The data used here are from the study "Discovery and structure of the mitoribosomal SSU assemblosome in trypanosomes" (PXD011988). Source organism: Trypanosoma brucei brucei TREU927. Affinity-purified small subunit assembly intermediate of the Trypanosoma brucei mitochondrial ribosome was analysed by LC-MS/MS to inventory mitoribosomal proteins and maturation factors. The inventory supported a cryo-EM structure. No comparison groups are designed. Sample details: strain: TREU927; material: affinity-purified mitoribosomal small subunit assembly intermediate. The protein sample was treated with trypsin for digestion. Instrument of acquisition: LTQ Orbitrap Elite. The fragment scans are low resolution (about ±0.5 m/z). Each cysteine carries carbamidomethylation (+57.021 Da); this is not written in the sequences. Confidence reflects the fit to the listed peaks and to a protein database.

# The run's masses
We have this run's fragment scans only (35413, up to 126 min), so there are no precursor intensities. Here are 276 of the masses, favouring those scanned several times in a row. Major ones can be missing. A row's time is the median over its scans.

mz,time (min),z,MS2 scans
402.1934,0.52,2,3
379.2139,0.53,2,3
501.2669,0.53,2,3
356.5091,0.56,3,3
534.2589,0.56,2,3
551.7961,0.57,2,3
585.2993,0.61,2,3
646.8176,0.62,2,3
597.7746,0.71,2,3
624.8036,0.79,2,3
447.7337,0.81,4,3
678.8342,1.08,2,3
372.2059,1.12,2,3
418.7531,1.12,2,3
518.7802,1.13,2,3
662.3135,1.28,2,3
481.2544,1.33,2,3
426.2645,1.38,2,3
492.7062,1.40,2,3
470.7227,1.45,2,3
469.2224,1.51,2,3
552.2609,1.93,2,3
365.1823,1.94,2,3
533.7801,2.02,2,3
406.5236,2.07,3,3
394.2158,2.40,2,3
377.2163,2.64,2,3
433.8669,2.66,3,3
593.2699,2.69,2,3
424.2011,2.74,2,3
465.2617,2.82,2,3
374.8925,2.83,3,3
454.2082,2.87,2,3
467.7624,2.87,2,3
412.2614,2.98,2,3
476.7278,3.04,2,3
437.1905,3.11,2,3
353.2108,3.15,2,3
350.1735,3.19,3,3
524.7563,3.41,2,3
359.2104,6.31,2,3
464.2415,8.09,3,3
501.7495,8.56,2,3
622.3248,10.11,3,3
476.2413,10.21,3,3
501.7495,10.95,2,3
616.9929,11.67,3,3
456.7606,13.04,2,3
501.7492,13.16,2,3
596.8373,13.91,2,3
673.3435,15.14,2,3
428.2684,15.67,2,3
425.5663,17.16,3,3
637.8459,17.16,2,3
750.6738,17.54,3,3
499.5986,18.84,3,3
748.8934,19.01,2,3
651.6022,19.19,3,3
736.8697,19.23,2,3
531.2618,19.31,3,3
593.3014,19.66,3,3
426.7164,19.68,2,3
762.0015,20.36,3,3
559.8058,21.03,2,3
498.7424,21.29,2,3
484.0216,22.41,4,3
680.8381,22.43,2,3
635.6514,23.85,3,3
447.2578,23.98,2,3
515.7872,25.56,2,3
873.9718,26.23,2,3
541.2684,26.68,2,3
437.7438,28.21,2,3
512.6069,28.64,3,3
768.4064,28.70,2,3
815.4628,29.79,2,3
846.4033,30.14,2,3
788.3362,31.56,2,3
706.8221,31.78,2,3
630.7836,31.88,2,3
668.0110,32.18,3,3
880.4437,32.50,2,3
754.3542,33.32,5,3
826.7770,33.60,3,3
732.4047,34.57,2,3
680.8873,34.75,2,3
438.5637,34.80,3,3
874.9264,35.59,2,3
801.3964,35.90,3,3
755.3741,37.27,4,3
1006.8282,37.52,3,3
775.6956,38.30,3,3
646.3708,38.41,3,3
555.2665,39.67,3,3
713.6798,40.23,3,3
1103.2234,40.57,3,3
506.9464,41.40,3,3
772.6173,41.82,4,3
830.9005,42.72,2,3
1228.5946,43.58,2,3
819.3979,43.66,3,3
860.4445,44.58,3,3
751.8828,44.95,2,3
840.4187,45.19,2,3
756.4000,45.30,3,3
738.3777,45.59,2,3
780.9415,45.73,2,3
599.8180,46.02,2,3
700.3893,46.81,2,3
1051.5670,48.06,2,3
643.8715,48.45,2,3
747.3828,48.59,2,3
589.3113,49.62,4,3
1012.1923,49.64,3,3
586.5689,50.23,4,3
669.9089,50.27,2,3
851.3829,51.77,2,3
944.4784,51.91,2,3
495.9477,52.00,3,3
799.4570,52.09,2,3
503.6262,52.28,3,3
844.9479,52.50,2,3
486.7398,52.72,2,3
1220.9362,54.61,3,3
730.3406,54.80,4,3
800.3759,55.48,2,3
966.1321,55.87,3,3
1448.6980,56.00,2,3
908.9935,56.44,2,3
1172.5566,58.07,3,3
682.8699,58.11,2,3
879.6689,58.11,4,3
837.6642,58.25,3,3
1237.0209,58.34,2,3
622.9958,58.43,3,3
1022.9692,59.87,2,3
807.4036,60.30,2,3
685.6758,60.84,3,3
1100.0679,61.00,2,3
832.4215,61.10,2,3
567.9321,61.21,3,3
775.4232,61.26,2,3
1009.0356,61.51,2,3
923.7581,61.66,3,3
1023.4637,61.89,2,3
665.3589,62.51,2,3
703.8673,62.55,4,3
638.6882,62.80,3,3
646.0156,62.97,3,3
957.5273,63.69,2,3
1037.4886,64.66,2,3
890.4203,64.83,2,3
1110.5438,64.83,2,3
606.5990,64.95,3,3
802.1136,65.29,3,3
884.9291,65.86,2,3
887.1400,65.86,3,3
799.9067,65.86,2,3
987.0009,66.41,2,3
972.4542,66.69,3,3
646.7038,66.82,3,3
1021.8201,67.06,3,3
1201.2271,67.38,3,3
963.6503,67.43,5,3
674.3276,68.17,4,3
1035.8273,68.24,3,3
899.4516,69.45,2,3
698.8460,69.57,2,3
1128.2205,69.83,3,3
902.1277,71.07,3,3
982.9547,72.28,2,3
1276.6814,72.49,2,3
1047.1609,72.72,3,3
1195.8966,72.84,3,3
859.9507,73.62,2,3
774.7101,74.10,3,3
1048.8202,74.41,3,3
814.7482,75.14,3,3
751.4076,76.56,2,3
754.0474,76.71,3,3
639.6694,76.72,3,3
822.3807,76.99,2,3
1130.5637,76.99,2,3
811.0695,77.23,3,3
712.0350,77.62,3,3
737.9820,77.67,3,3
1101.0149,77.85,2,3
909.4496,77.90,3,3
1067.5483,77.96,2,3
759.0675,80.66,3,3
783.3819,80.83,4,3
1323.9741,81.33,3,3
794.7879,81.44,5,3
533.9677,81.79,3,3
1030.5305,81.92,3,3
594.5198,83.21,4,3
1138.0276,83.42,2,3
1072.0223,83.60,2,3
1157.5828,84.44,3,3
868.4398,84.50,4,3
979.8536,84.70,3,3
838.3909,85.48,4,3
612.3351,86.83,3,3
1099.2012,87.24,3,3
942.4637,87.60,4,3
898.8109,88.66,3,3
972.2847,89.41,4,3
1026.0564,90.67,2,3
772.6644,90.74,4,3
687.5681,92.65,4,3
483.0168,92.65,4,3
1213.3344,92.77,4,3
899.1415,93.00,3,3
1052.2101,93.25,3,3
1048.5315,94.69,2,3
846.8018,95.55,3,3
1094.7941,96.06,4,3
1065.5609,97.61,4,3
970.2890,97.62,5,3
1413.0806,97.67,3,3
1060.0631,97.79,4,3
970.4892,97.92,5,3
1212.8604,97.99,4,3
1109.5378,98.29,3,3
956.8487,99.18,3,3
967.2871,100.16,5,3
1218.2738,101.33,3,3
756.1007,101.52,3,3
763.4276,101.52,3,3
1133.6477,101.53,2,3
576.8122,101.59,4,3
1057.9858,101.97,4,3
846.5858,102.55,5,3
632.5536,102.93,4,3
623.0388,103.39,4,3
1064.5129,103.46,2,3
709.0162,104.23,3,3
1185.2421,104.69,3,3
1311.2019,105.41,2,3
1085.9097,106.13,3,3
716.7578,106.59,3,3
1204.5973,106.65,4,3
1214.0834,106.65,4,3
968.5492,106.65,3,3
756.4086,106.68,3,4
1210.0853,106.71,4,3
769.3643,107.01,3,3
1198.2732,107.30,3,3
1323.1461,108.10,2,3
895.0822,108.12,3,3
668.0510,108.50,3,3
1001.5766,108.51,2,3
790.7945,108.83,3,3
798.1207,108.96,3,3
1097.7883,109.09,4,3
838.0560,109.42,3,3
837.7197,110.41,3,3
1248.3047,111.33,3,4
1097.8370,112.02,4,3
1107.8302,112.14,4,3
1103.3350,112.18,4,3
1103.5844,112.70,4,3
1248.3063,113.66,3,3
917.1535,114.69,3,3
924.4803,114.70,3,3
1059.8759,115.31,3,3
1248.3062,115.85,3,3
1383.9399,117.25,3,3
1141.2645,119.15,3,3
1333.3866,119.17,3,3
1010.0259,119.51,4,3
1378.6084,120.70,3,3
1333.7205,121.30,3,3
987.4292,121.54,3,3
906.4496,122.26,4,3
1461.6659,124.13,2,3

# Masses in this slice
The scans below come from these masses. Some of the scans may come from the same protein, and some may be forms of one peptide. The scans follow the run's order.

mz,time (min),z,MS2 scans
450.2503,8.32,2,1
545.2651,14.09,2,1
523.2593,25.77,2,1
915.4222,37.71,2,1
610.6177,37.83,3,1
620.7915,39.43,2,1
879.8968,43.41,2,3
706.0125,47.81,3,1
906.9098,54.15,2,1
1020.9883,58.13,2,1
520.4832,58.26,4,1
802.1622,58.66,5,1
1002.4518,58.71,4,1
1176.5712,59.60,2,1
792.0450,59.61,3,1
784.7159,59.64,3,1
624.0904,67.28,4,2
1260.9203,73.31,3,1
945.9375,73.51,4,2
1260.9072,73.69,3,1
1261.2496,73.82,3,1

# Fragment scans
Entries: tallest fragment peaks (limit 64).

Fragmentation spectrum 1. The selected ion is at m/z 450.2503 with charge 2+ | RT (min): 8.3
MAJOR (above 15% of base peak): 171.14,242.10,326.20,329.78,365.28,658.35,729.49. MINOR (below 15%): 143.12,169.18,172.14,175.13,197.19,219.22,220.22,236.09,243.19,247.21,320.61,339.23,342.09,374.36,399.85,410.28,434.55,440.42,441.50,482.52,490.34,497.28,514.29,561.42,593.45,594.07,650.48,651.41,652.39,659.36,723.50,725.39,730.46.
Likeliest peptide: AVAPASIDR (0.99)
Labelled peaks:
143.12	a2
171.14	b2
175.13	y1
242.10	b3
329.78	y6^2+
339.23	b4
365.28	y7^2+
410.28	b5
441.50	precursor-18^2+
490.34	y4
497.28	b6
561.42	y5
658.35	y6
659.36	y6 iso1
725.39	b8
729.49	y7
730.46	y7 iso1

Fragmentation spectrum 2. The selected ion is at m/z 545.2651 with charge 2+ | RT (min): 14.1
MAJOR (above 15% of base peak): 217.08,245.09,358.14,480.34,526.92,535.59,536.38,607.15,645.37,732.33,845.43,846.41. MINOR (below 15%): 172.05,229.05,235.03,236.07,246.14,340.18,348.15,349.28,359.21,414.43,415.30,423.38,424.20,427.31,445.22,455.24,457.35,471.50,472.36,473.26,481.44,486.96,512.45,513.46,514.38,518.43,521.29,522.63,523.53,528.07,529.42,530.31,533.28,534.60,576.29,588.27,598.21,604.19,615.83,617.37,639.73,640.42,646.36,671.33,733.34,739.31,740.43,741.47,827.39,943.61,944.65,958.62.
Likeliest peptide: MILSGDDPNK (0.99)
Labelled peaks:
217.08	a2
245.09	b2
358.14	y3 or b3
423.38	y8^2+
427.31	b4-18
445.22	b4
455.24	y4-18
473.26	y4
588.27	y5
617.37	b6
645.37	y6
646.36	y6 iso1
732.33	y7
733.34	y7 iso1
827.39	y8-18
845.43	y8
846.41	y8 iso1

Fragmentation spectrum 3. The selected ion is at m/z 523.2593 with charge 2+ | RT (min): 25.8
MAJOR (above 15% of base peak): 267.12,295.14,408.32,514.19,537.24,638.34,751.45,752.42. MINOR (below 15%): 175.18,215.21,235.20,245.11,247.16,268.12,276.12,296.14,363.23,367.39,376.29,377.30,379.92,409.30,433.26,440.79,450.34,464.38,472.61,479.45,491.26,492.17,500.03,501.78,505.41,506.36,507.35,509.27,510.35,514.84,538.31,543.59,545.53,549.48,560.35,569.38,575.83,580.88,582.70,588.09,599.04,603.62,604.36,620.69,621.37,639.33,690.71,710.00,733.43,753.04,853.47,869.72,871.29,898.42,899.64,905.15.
Likeliest peptide: FFITCTTR (0.99)
Labelled peaks:
267.12	a2
276.12	y2
295.14	b2
376.29	y6^2+
377.30	y3
408.32	b3
409.30	b3 iso1
491.26	b4-18
509.27	b4
514.19	precursor-18^2+
537.24	y4
538.31	y4 iso1
638.34	y5
639.33	y5 iso1
733.43	y6-18
751.45	y6

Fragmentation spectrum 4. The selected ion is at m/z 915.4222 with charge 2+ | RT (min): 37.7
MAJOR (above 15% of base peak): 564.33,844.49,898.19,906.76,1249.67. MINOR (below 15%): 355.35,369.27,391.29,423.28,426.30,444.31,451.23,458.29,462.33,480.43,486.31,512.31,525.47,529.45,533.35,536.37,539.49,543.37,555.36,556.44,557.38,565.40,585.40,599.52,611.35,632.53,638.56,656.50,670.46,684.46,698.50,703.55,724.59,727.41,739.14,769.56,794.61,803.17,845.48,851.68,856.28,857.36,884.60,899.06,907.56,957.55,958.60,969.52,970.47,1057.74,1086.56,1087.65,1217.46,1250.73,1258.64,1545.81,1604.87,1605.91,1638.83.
Likeliest peptide: QPQNLYELCEWGHR (0.99)
Labelled peaks:
369.27	y3
451.23	b4-17
555.36	y4
556.44	y4 iso1
564.33	b5-17
565.40	b5-17 iso1
684.46	y5
727.41	b6-17
739.14	y11^2+
803.17	y12^2+
844.49	y6
906.76	precursor-18^2+
957.55	y7
969.52	b8-17
970.47	b8-17 iso1
1086.56	y8
1087.65	y8 iso1
1249.67	y9
1250.73	y9 iso1
1258.64	b10-17
1604.87	y12
1638.83	b13-17

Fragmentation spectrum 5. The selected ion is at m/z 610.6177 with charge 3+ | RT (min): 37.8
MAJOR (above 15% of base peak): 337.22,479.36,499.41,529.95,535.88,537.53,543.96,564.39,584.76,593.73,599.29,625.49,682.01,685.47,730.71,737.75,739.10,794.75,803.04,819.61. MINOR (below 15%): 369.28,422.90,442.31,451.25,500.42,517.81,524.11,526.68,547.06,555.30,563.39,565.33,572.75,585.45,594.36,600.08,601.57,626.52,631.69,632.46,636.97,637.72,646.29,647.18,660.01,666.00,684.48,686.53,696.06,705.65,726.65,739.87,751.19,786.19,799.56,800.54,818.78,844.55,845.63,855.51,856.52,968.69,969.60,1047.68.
Same neutral mass as scan 4, at another charge and at about the same time. Shared peaks include scan 4's y3, y4, y5, y6, y11^2+ and y12^2+.
Likeliest peptide: QPQNLYELCEWGHR (0.99)
Labelled peaks:
337.22	b3-17
369.28	y3
422.90	y6^2+
451.25	b4-17
479.36	y7^2+
543.96	y8^2+
555.30	y4
563.39	b5-18
625.49	y9^2+
682.01	y10^2+
684.48	y5
739.10	y11^2+
803.04	y12^2+
819.61	b13-18^2+
844.55	y6
845.63	y6 iso1

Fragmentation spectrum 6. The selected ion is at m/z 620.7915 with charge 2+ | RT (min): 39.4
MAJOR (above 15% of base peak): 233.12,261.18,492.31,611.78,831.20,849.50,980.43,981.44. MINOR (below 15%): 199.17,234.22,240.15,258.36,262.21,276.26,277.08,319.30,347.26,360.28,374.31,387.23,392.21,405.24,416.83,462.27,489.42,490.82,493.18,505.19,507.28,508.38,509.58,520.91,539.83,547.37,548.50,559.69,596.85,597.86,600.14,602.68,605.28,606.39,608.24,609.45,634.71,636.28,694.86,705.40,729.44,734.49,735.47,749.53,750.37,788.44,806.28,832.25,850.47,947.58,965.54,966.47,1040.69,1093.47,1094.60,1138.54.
Likeliest peptide: FLMDELSEEK (0.99)
Labelled peaks:
233.12	a2
261.18	b2
276.26	y2
387.23	y3-18
392.21	b3
405.24	y3
489.42	b4-18
490.82	y8^2+
492.31	y4
493.18	y4 iso1
507.28	b4
605.28	y5
606.39	y5 iso1
611.78	precursor-18^2+
636.28	b5
734.49	y6
735.47	y6 iso1
749.53	b6
750.37	b6 iso1
849.50	y7
850.47	y7 iso1
947.58	b8-18
965.54	b8
966.47	b8 iso1
980.43	y8
981.44	y8 iso1
1093.47	y9

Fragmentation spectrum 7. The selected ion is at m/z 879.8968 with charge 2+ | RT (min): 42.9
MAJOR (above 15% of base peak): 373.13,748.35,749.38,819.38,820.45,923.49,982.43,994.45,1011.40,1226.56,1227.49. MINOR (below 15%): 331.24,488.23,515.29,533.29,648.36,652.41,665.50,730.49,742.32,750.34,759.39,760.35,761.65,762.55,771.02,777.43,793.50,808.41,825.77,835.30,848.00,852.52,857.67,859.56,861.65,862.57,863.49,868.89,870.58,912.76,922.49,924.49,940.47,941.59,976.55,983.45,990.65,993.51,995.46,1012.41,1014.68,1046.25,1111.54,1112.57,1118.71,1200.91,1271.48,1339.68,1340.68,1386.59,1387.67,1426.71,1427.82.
Likeliest peptide: FANSLDEYAPYDPEK (0.99)
Labelled peaks:
373.13	y3
488.23	y4
515.29	b5-18
533.29	b5
648.36	b6
748.35	y6
749.38	y6 iso1
759.39	b7-18
760.35	b7-17
771.02	y13^2+
777.43	b7
819.38	y7
820.45	y7 iso1
922.49	b8-18
940.47	b8
941.59	b8 iso1
982.43	y8
983.45	y8 iso1
993.51	b9-18
994.45	b9-17
995.46	b9-17 iso1
1011.40	b9
1012.41	b9 iso1
1111.54	y9
1112.57	y9 iso1
1226.56	y10
1227.49	y10 iso1
1271.48	b11
1339.68	y11
1340.68	y11 iso1
1386.59	b12
1387.67	b12 iso1
1426.71	y12
1427.82	y12 iso1

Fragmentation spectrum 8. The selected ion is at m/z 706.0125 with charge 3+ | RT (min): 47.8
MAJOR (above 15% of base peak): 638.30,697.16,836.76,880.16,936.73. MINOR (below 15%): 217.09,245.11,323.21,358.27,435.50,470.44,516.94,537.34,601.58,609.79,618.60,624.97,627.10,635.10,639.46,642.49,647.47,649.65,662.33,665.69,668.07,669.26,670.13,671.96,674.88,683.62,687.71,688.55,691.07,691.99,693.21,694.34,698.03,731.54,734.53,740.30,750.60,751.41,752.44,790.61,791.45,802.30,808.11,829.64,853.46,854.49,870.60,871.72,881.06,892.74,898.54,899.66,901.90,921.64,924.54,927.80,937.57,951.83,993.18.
Relative to scan 3, this peptide measures about 1070.51 Da heavier. The peaks in common include that scan's y4, y5 and y6.
Likeliest peptide: MILSGDDPNKFFITCTTR (0.99)
Labelled peaks:
217.09	a2
245.11	b2
358.27	b3
537.34	y4
609.79	b11^2+
638.30	y5
639.46	y5 iso1
683.62	b12^2+
693.21	y11^2+
740.30	b13^2+
750.60	y12^2+
751.41	y6
752.44	y6 iso1
790.61	b14^2+
808.11	y13^2+
836.76	y14^2+
870.60	b15^2+
880.16	y15^2+
898.54	y7
899.66	y7 iso1
936.73	y16^2+
993.18	y17^2+

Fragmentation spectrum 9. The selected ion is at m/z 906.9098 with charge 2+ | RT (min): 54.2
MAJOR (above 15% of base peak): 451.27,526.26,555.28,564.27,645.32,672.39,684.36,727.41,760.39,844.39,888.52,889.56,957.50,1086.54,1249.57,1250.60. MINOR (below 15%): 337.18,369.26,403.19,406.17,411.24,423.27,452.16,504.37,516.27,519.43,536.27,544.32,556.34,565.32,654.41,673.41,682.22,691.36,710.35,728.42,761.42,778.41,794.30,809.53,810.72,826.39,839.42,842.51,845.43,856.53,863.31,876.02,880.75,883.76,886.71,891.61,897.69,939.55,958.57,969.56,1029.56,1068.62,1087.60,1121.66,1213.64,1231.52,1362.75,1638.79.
Compared with scan 4, the neutral mass is about 17.02 Da lighter. Recurring here: scan 4's y3, y4, y5, y6, y7, y8 and y9.
Likeliest peptide: [Gln->pyro-Glu]-QPQNLYELCEWGHR (0.99)
Labelled peaks:
337.18	b3
369.26	y3
423.27	a4
451.27	b4
452.16	b4 iso1
536.27	a5
555.28	y4
556.34	y4 iso1
564.27	b5
565.32	b5 iso1
682.22	y10^2+
684.36	y5
710.35	b6-17
727.41	b6
728.42	b6 iso1
826.39	y6-18
839.42	b7-17
842.51	y13-18^2+
844.39	y6
845.43	y6 iso1
856.53	b7
939.55	y7-18
957.50	y7
958.57	y7 iso1
969.56	b8
1068.62	y8-18
1086.54	y8
1087.60	y8 iso1
1231.52	y9-18
1249.57	y9
1250.60	y9 iso1
1362.75	y10
1638.79	b13

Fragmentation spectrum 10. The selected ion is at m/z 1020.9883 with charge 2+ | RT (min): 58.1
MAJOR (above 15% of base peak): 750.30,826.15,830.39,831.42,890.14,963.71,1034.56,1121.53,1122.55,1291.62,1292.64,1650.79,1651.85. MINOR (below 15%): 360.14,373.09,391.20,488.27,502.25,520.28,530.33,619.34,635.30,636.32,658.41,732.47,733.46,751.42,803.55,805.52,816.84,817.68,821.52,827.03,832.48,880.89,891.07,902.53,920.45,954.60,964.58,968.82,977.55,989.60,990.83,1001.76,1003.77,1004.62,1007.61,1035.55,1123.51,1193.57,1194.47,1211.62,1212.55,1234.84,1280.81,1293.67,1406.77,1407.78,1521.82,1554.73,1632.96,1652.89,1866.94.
Likeliest peptide: DFKPFDGISGFPNVETDR (0.99)
Labelled peaks:
488.27	b4
502.25	y4-18
520.28	y4
619.34	y5
635.30	b5
636.32	b5 iso1
732.47	b6-18
750.30	b6
751.42	b6 iso1
826.15	y15^2+ or b15^2+
830.39	y7
831.42	y7 iso1
890.14	y16^2+
902.53	b8-18
920.45	b8
954.60	y17-18^2+
963.71	y17^2+
977.55	y8
989.60	b9-18
1007.61	b9
1034.56	y9
1035.55	y9 iso1
1121.53	y10
1122.55	y10 iso1
1193.57	b11-18
1194.47	b11-17
1211.62	b11
1212.55	b11 iso1
1291.62	y12
1292.64	y12 iso1
1406.77	y13
1407.78	y13 iso1
1521.82	b14
1650.79	y15
1651.85	y15 iso1
1866.94	b17

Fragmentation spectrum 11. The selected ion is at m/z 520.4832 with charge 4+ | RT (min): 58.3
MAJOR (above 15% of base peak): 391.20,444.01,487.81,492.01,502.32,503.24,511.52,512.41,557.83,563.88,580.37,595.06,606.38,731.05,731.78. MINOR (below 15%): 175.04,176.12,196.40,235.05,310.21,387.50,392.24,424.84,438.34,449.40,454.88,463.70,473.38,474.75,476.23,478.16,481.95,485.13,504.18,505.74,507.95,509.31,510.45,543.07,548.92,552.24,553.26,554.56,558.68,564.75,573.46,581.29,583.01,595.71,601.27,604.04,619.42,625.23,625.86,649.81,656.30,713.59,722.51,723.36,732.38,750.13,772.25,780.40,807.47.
Likeliest peptide: no reliable match

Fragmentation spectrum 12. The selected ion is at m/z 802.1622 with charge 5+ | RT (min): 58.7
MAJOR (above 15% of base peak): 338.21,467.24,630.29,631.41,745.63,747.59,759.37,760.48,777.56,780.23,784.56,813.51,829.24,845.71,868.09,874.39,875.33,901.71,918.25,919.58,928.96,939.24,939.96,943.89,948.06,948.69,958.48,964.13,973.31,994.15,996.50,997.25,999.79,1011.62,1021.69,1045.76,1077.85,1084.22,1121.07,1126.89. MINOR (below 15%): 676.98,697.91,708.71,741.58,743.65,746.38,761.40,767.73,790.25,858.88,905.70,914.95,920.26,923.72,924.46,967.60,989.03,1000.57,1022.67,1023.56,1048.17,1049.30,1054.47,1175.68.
Likeliest peptide: FANSLDEYAPYDPEKDSHFHPIQIGNFDEYEYR (0.90)
Labelled peaks:
338.21	y2
467.24	y3
630.29	y4
631.41	y4 iso1
759.37	y5
760.48	y5 iso1
777.56	b7
874.39	y6
875.33	y6 iso1
901.71	b23^3+
919.58	b16-18^2+
958.48	b25^3+
996.50	b26^3+
999.79	y24^3+
1011.62	b9
1126.89	b29^3+

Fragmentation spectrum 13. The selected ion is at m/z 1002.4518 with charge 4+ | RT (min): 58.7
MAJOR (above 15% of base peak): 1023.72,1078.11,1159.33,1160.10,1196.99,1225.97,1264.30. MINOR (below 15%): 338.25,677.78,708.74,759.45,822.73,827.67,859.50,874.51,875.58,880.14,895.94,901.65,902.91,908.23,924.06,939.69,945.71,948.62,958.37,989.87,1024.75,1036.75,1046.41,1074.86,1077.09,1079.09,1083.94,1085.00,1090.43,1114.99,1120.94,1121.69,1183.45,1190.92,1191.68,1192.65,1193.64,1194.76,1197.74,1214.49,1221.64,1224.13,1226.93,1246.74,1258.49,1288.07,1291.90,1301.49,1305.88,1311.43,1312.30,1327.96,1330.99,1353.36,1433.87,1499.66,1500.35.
Likeliest peptide: FANSLDEYAPYDPEKDSHFHPIQIGNFDEYEYR (0.90)
Labelled peaks:
338.25	y2
874.51	y6 or y21^3+
1090.43	b10-18
1159.33	y28^3+
1196.99	y29^3+
1197.74	y19^2+
1225.97	y30^3+
1288.07	b22^2+
1311.43	y21^2+

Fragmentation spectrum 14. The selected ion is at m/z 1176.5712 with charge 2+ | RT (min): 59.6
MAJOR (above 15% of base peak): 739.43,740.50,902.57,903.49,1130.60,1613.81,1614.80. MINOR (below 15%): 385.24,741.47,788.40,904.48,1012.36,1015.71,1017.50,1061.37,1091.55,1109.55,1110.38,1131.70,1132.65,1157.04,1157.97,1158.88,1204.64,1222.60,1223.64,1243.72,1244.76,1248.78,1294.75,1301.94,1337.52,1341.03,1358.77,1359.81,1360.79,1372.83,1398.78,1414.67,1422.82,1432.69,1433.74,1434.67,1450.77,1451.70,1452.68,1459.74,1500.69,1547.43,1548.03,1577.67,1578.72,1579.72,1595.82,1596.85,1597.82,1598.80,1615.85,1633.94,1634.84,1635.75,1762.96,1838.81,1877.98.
Likeliest peptide: GLASFNESSTDIDLYPQELPR (0.99)
Labelled peaks:
385.24	y3
739.43	y6
740.50	y6 iso1
788.40	b8-18
902.57	y7
903.49	y7 iso1
1015.71	y8
1109.55	b11
1130.60	y9
1131.70	y9 iso1
1204.64	b12-18
1222.60	b12
1243.72	y10
1244.76	y10 iso1
1337.52	b13
1358.77	y11
1359.81	y11 iso1
1422.82	a14
1432.69	b14-18
1433.74	b14-17
1434.67	b14-17 iso1
1450.77	b14
1451.70	b14 iso1
1459.74	y12
1595.82	b15-18
1613.81	b15
1614.80	b15 iso1
1633.94	y14
1634.84	y14 iso1
1762.96	y15
1838.81	b17

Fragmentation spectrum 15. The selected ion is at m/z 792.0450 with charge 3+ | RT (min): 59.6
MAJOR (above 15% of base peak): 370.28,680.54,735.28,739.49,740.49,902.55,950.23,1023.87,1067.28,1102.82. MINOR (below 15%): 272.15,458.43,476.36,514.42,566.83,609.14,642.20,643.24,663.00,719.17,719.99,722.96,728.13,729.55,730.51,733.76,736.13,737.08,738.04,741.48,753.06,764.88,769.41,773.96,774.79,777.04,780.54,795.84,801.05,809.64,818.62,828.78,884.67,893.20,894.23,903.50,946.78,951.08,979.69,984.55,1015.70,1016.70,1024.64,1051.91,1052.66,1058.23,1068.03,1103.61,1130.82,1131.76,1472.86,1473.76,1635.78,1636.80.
Relative to scan 14, this peptide measures about 21.99 Da heavier. Shared peaks include scan 14's y6, y7, y8 and y9. Shifted by that mass: scan 14's b14 to 1472.86, b15 to 1635.78.
Likeliest peptide: GLASFNESSTDIDLYPQELPR + a sodium ion in place of a proton (+21.982 Da) (site open) (0.90)
Labelled peaks:
272.15	y2
370.28	y6^2+
476.36	b5
514.42	y4
728.13	b14-18^2+
737.08	b14^2+
739.49	y6
740.49	y6 iso1
773.96	y13^2+
809.64	b15-18^2+
818.62	b15^2+
893.20	y15^2+
902.55	y7
903.50	y7 iso1
950.23	y16^2+
1015.70	y8
1023.87	y17^2+
1067.28	y18^2+
1102.82	y19^2+
1130.82	y9
1472.86	b14
1473.76	b14 iso1
1635.78	b15
1636.80	b15 iso1

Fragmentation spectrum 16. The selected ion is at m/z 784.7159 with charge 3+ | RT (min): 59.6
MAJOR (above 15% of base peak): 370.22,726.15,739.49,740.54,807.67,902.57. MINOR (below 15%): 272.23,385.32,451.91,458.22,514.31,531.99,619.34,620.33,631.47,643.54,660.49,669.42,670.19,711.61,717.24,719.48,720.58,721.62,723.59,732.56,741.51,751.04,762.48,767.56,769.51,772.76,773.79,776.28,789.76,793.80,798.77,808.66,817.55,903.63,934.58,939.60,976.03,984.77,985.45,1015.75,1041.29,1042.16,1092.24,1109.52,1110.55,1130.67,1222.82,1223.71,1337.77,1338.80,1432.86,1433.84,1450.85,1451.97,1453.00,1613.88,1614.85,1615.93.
Same neutral mass as scan 14, at another charge and at about the same time. Recurring here: scan 14's b13, b14, b15, y3, y6, y7, y8 and y9.
Likeliest peptide: GLASFNESSTDIDLYPQELPR (0.99)
Labelled peaks:
272.23	y2
370.22	y6^2+
385.32	y3
451.91	y7^2+
514.31	y4
660.49	b13-18^2+
669.42	b13^2+
719.48	b7
720.58	b7 iso1
726.15	b14^2+
739.49	y6
740.54	y6 iso1
807.67	b15^2+
817.55	y14^2+
902.57	y7
903.63	y7 iso1
984.77	b18^2+
1015.75	y8
1041.29	b19^2+
1109.52	b11
1130.67	y9
1222.82	b12
1223.71	b12 iso1
1337.77	b13
1338.80	b13 iso1
1432.86	b14-18
1450.85	b14
1613.88	b15
1614.85	b15 iso1

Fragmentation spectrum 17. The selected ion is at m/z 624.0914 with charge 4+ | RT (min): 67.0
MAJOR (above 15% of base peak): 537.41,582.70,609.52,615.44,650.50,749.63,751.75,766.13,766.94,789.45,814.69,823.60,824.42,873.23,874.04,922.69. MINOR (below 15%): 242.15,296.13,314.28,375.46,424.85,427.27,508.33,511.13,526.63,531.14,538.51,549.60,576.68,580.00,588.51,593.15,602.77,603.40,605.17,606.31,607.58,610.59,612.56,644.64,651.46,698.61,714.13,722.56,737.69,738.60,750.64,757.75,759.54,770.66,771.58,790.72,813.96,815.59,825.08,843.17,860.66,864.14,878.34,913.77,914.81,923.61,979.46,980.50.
Likeliest peptide: KLPVVIVVDGWNLFSHETHFR (0.99)
Labelled peaks:
242.15	b2
375.46	b7^2+
511.13	b10^2+ or y12^3+
537.41	b5
582.70	y14^3+
602.77	b16^3+
615.44	y15^3+
644.64	y10^2+
650.50	b6
651.46	b6 iso1
737.69	y11^2+
749.63	b7
750.64	b7 iso1
751.75	y19^3+
766.13	y12^2+
789.45	y20^3+
823.60	y13^2+
864.14	y14-18^2+
873.23	y14^2+
922.69	y15^2+

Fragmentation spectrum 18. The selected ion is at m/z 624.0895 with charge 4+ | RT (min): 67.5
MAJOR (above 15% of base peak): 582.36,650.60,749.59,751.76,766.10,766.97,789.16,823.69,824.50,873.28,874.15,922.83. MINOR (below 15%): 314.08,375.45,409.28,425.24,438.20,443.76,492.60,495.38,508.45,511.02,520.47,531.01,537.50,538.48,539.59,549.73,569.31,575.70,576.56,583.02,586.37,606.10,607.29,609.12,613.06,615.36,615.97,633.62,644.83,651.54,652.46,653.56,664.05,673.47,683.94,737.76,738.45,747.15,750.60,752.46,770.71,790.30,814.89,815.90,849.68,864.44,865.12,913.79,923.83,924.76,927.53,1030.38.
Same precursor as scan 17. Shared peaks include scan 17's b7^2+, y11^2+, y12^2+, y13^2+, y14^2+, y15^2+, y19^3+ and y20^3+.
Likeliest peptide: KLPVVIVVDGWNLFSHETHFR (0.99)
Labelled peaks:
375.45	b7^2+
520.47	b5-17
531.01	y8^2+
537.50	b5
633.62	b6-17
650.60	b6
651.54	b6 iso1
737.76	y11^2+
749.59	b7
750.60	b7 iso1
751.76	y19^3+
766.10	y12^2+
789.16	y20^3+
823.69	y13^2+
873.28	y14^2+
922.83	y15^2+

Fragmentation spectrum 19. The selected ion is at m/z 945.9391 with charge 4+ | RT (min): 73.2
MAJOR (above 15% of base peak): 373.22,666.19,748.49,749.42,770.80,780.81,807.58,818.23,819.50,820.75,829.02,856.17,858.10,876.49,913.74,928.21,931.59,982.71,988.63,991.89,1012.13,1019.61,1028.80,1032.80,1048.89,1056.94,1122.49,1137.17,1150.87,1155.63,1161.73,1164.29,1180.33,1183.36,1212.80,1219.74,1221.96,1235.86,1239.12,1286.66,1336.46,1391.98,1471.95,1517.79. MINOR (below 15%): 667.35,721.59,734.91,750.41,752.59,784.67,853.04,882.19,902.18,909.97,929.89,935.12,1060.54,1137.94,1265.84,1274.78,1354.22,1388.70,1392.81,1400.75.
Compared with scan 7, this peptide measures about 2021.95 Da heavier. Recurring here: that scan's y3, y6, y7 and y8.
Likeliest peptide: DFKPFDGISGFPNVETDRFANSLDEYAPYDPEK (0.90)
Labelled peaks:
373.22	y3
748.49	y6
749.42	y6 iso1
807.58	b7
819.50	y7
876.49	b16^2+
982.71	y8
1012.13	b18^2+ or b27^3+
1137.17	b30^3+
1180.33	y20^2+
1221.96	b22^2+

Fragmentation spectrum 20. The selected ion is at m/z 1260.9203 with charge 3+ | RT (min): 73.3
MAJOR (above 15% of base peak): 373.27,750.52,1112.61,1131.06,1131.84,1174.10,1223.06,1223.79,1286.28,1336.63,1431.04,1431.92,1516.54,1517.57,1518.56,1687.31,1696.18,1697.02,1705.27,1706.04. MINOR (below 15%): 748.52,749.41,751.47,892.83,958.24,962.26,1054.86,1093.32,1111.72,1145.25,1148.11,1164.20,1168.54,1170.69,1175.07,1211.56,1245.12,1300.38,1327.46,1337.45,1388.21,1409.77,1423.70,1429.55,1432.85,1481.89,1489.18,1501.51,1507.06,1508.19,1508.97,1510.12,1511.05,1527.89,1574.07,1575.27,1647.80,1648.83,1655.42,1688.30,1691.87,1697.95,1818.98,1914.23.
Compared with scan 7, the neutral mass is about 2021.96 Da heavier. Shared peaks include that scan's y3, y6 and y9.
Likeliest peptide: DFKPFDGISGFPNVETDRFANSLDEYAPYDPEK (0.90)
Labelled peaks:
373.27	y3
748.52	y6
750.52	b6
751.47	b6 iso1
958.24	y16^2+
1111.72	y9
1211.56	b11
1223.06	y32^3+
1409.77	y12-17
1431.04	y25^2+
1481.89	b26^2+
1516.54	y27^2+
1574.07	y28^2+
1696.18	y30^2+

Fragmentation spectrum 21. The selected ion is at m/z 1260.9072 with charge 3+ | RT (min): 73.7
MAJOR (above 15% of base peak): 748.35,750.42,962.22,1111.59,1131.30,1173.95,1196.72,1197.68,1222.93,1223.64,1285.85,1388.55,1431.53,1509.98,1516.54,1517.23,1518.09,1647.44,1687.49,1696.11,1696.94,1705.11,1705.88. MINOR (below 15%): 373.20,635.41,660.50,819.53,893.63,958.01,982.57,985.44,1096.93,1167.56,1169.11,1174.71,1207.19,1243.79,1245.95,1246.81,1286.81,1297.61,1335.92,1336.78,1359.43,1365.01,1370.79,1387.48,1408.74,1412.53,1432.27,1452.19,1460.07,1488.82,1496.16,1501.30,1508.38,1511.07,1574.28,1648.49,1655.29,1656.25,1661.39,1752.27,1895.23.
The same neutral mass as scan 19, at another charge and at about the same time. Recurring here: scan 19's y3, y6, y7 and y8.
Likeliest peptide: DFKPFDGISGFPNVETDRFANSLDEYAPYDPEK (0.90)
Labelled peaks:
373.20	y3
635.41	b5
748.35	y6
750.42	b6
819.53	y7
958.01	y16^2+
982.57	y8
1111.59	y9
1169.11	b21-18^2+
1173.95	y31^3+
1222.93	y32^3+
1285.85	y22^2+
1335.92	b24^2+
1359.43	y23^2+
1387.48	y24^2+
1408.74	y12-18
1431.53	y25^2+
1508.38	b27-18^2+
1516.54	y27^2+
1517.23	b27^2+
1647.44	y29^2+ or b29^2+
1696.11	y30^2+
1705.11	b30^2+

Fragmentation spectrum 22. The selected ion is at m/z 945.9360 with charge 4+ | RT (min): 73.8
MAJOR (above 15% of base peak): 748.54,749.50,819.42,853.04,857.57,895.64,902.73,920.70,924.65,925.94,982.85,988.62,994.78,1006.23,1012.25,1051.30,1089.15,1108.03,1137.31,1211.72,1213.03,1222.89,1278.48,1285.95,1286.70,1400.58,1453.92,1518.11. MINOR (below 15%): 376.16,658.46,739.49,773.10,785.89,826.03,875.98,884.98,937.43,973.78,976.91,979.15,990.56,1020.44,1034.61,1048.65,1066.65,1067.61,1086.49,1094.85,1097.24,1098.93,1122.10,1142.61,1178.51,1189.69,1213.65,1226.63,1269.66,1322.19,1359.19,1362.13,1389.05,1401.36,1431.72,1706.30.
Same precursor as scan 19. The peaks in common include scan 19's b30^3+, y6, y7 and y8.
Likeliest peptide: DFKPFDGISGFPNVETDRFANSLDEYAPYDPEK (0.90)
Labelled peaks:
376.16	b6^2+
748.54	y6
749.50	y6 iso1
819.42	y7
826.03	b15^2+
920.70	b8
982.85	y8
988.62	b26^3+
990.56	b9-17
1012.25	b18^2+ or b27^3+
1098.93	y29^3+ or b29^3+
1137.31	b30^3+
1178.51	b21^2+
1211.72	b11
1222.89	y32^3+
1226.63	y10
1278.48	b23^2+
1285.95	y22^2+
1359.19	y23^2+
1400.58	b25^2+

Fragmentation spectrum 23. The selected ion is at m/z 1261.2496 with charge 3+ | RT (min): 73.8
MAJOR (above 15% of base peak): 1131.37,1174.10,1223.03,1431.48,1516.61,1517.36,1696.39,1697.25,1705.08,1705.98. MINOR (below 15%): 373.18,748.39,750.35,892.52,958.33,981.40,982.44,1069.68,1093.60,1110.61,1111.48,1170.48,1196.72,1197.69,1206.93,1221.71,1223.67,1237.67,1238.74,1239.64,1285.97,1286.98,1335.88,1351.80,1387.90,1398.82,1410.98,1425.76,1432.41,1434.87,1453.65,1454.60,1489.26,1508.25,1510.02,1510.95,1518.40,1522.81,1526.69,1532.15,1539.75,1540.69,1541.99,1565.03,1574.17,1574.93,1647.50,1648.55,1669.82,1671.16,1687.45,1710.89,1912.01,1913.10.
Likeliest peptide: DFKPFDGISGFPN[Deamidated]VETDRFANSLDEYAPYDPEK (0.50) or DFKPFDGISGFPNVETDRFAN[Deamidated]SLDEYAPYDPEK (0.35)
Labelled peaks (first sequence):
748.39	y6
750.35	b6
982.44	y8
1111.48	y9
1131.37	y30^3+ or b30-18^3+
1174.10	y31^3+
1223.03	y32^3+
1237.67	y21^2+
1285.97	y22^2+
1387.90	y24^2+
1431.48	y25^2+
1516.61	y27^2+
1522.81	b14
1574.17	y28^2+
1647.50	y29^2+ or b29^2+
1696.39	y30^2+
1705.08	b30^2+

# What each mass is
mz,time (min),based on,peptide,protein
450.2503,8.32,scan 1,AVAPASIDR,Tb06.3A7.780
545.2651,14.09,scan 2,MILSGDDPNK,Tb06.3A7.780
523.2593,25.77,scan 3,FFITCTTR,Tb06.3A7.780
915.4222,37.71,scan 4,QPQNLYELCEWGHR,Tb06.3A7.780
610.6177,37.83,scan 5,QPQNLYELCEWGHR,Tb06.3A7.780
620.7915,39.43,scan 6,FLMDELSEEK,Tb06.3A7.780
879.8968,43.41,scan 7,FANSLDEYAPYDPEK,Tb06.3A7.780
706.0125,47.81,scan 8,MILSGDDPNKFFITCTTR,Tb06.3A7.780
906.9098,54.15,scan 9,[Gln->pyro-Glu]-QPQNLYELCEWGHR,Tb06.3A7.780
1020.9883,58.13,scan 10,DFKPFDGISGFPNVETDR,Tb06.3A7.780
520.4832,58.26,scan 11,not assigned,-
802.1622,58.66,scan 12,FANSLDEYAPYDPEKDSHFHPIQIGNFDEYEYR,Tb06.3A7.780
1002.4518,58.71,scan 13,FANSLDEYAPYDPEKDSHFHPIQIGNFDEYEYR,Tb06.3A7.780
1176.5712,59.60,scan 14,GLASFNESSTDIDLYPQELPR,Tb06.3A7.780
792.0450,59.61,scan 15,"GLASFNESSTDIDLYPQELPR plus a sodium ion in place of a proton (+21.982 Da), site not determined",Tb06.3A7.780
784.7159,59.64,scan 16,GLASFNESSTDIDLYPQELPR,Tb06.3A7.780
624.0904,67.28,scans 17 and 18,KLPVVIVVDGWNLFSHETHFR,Tb06.3A7.780
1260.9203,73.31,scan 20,DFKPFDGISGFPNVETDRFANSLDEYAPYDPEK,Tb06.3A7.780
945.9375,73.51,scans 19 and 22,DFKPFDGISGFPNVETDRFANSLDEYAPYDPEK,Tb06.3A7.780
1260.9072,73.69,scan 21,DFKPFDGISGFPNVETDRFANSLDEYAPYDPEK,Tb06.3A7.780
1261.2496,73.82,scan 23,DFKPFDGISGFPN[Deamidated]VETDRFANSLDEYAPYDPEK (site uncertain),Tb06.3A7.780

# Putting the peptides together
- Scans 1, 2, 3, 4, 5, 6, 7, 8, 9, 10, 12, 13, 14, 15, 16, 17, 18, 19, 20, 21, 22 and 23: 12 peptides of Small ribosomal subunit protein mS29 (Tb06.3A7.780, Q585C2). These scans cover residues 239-261, 268-298, 307-327 and 342-410 of its 498 residues.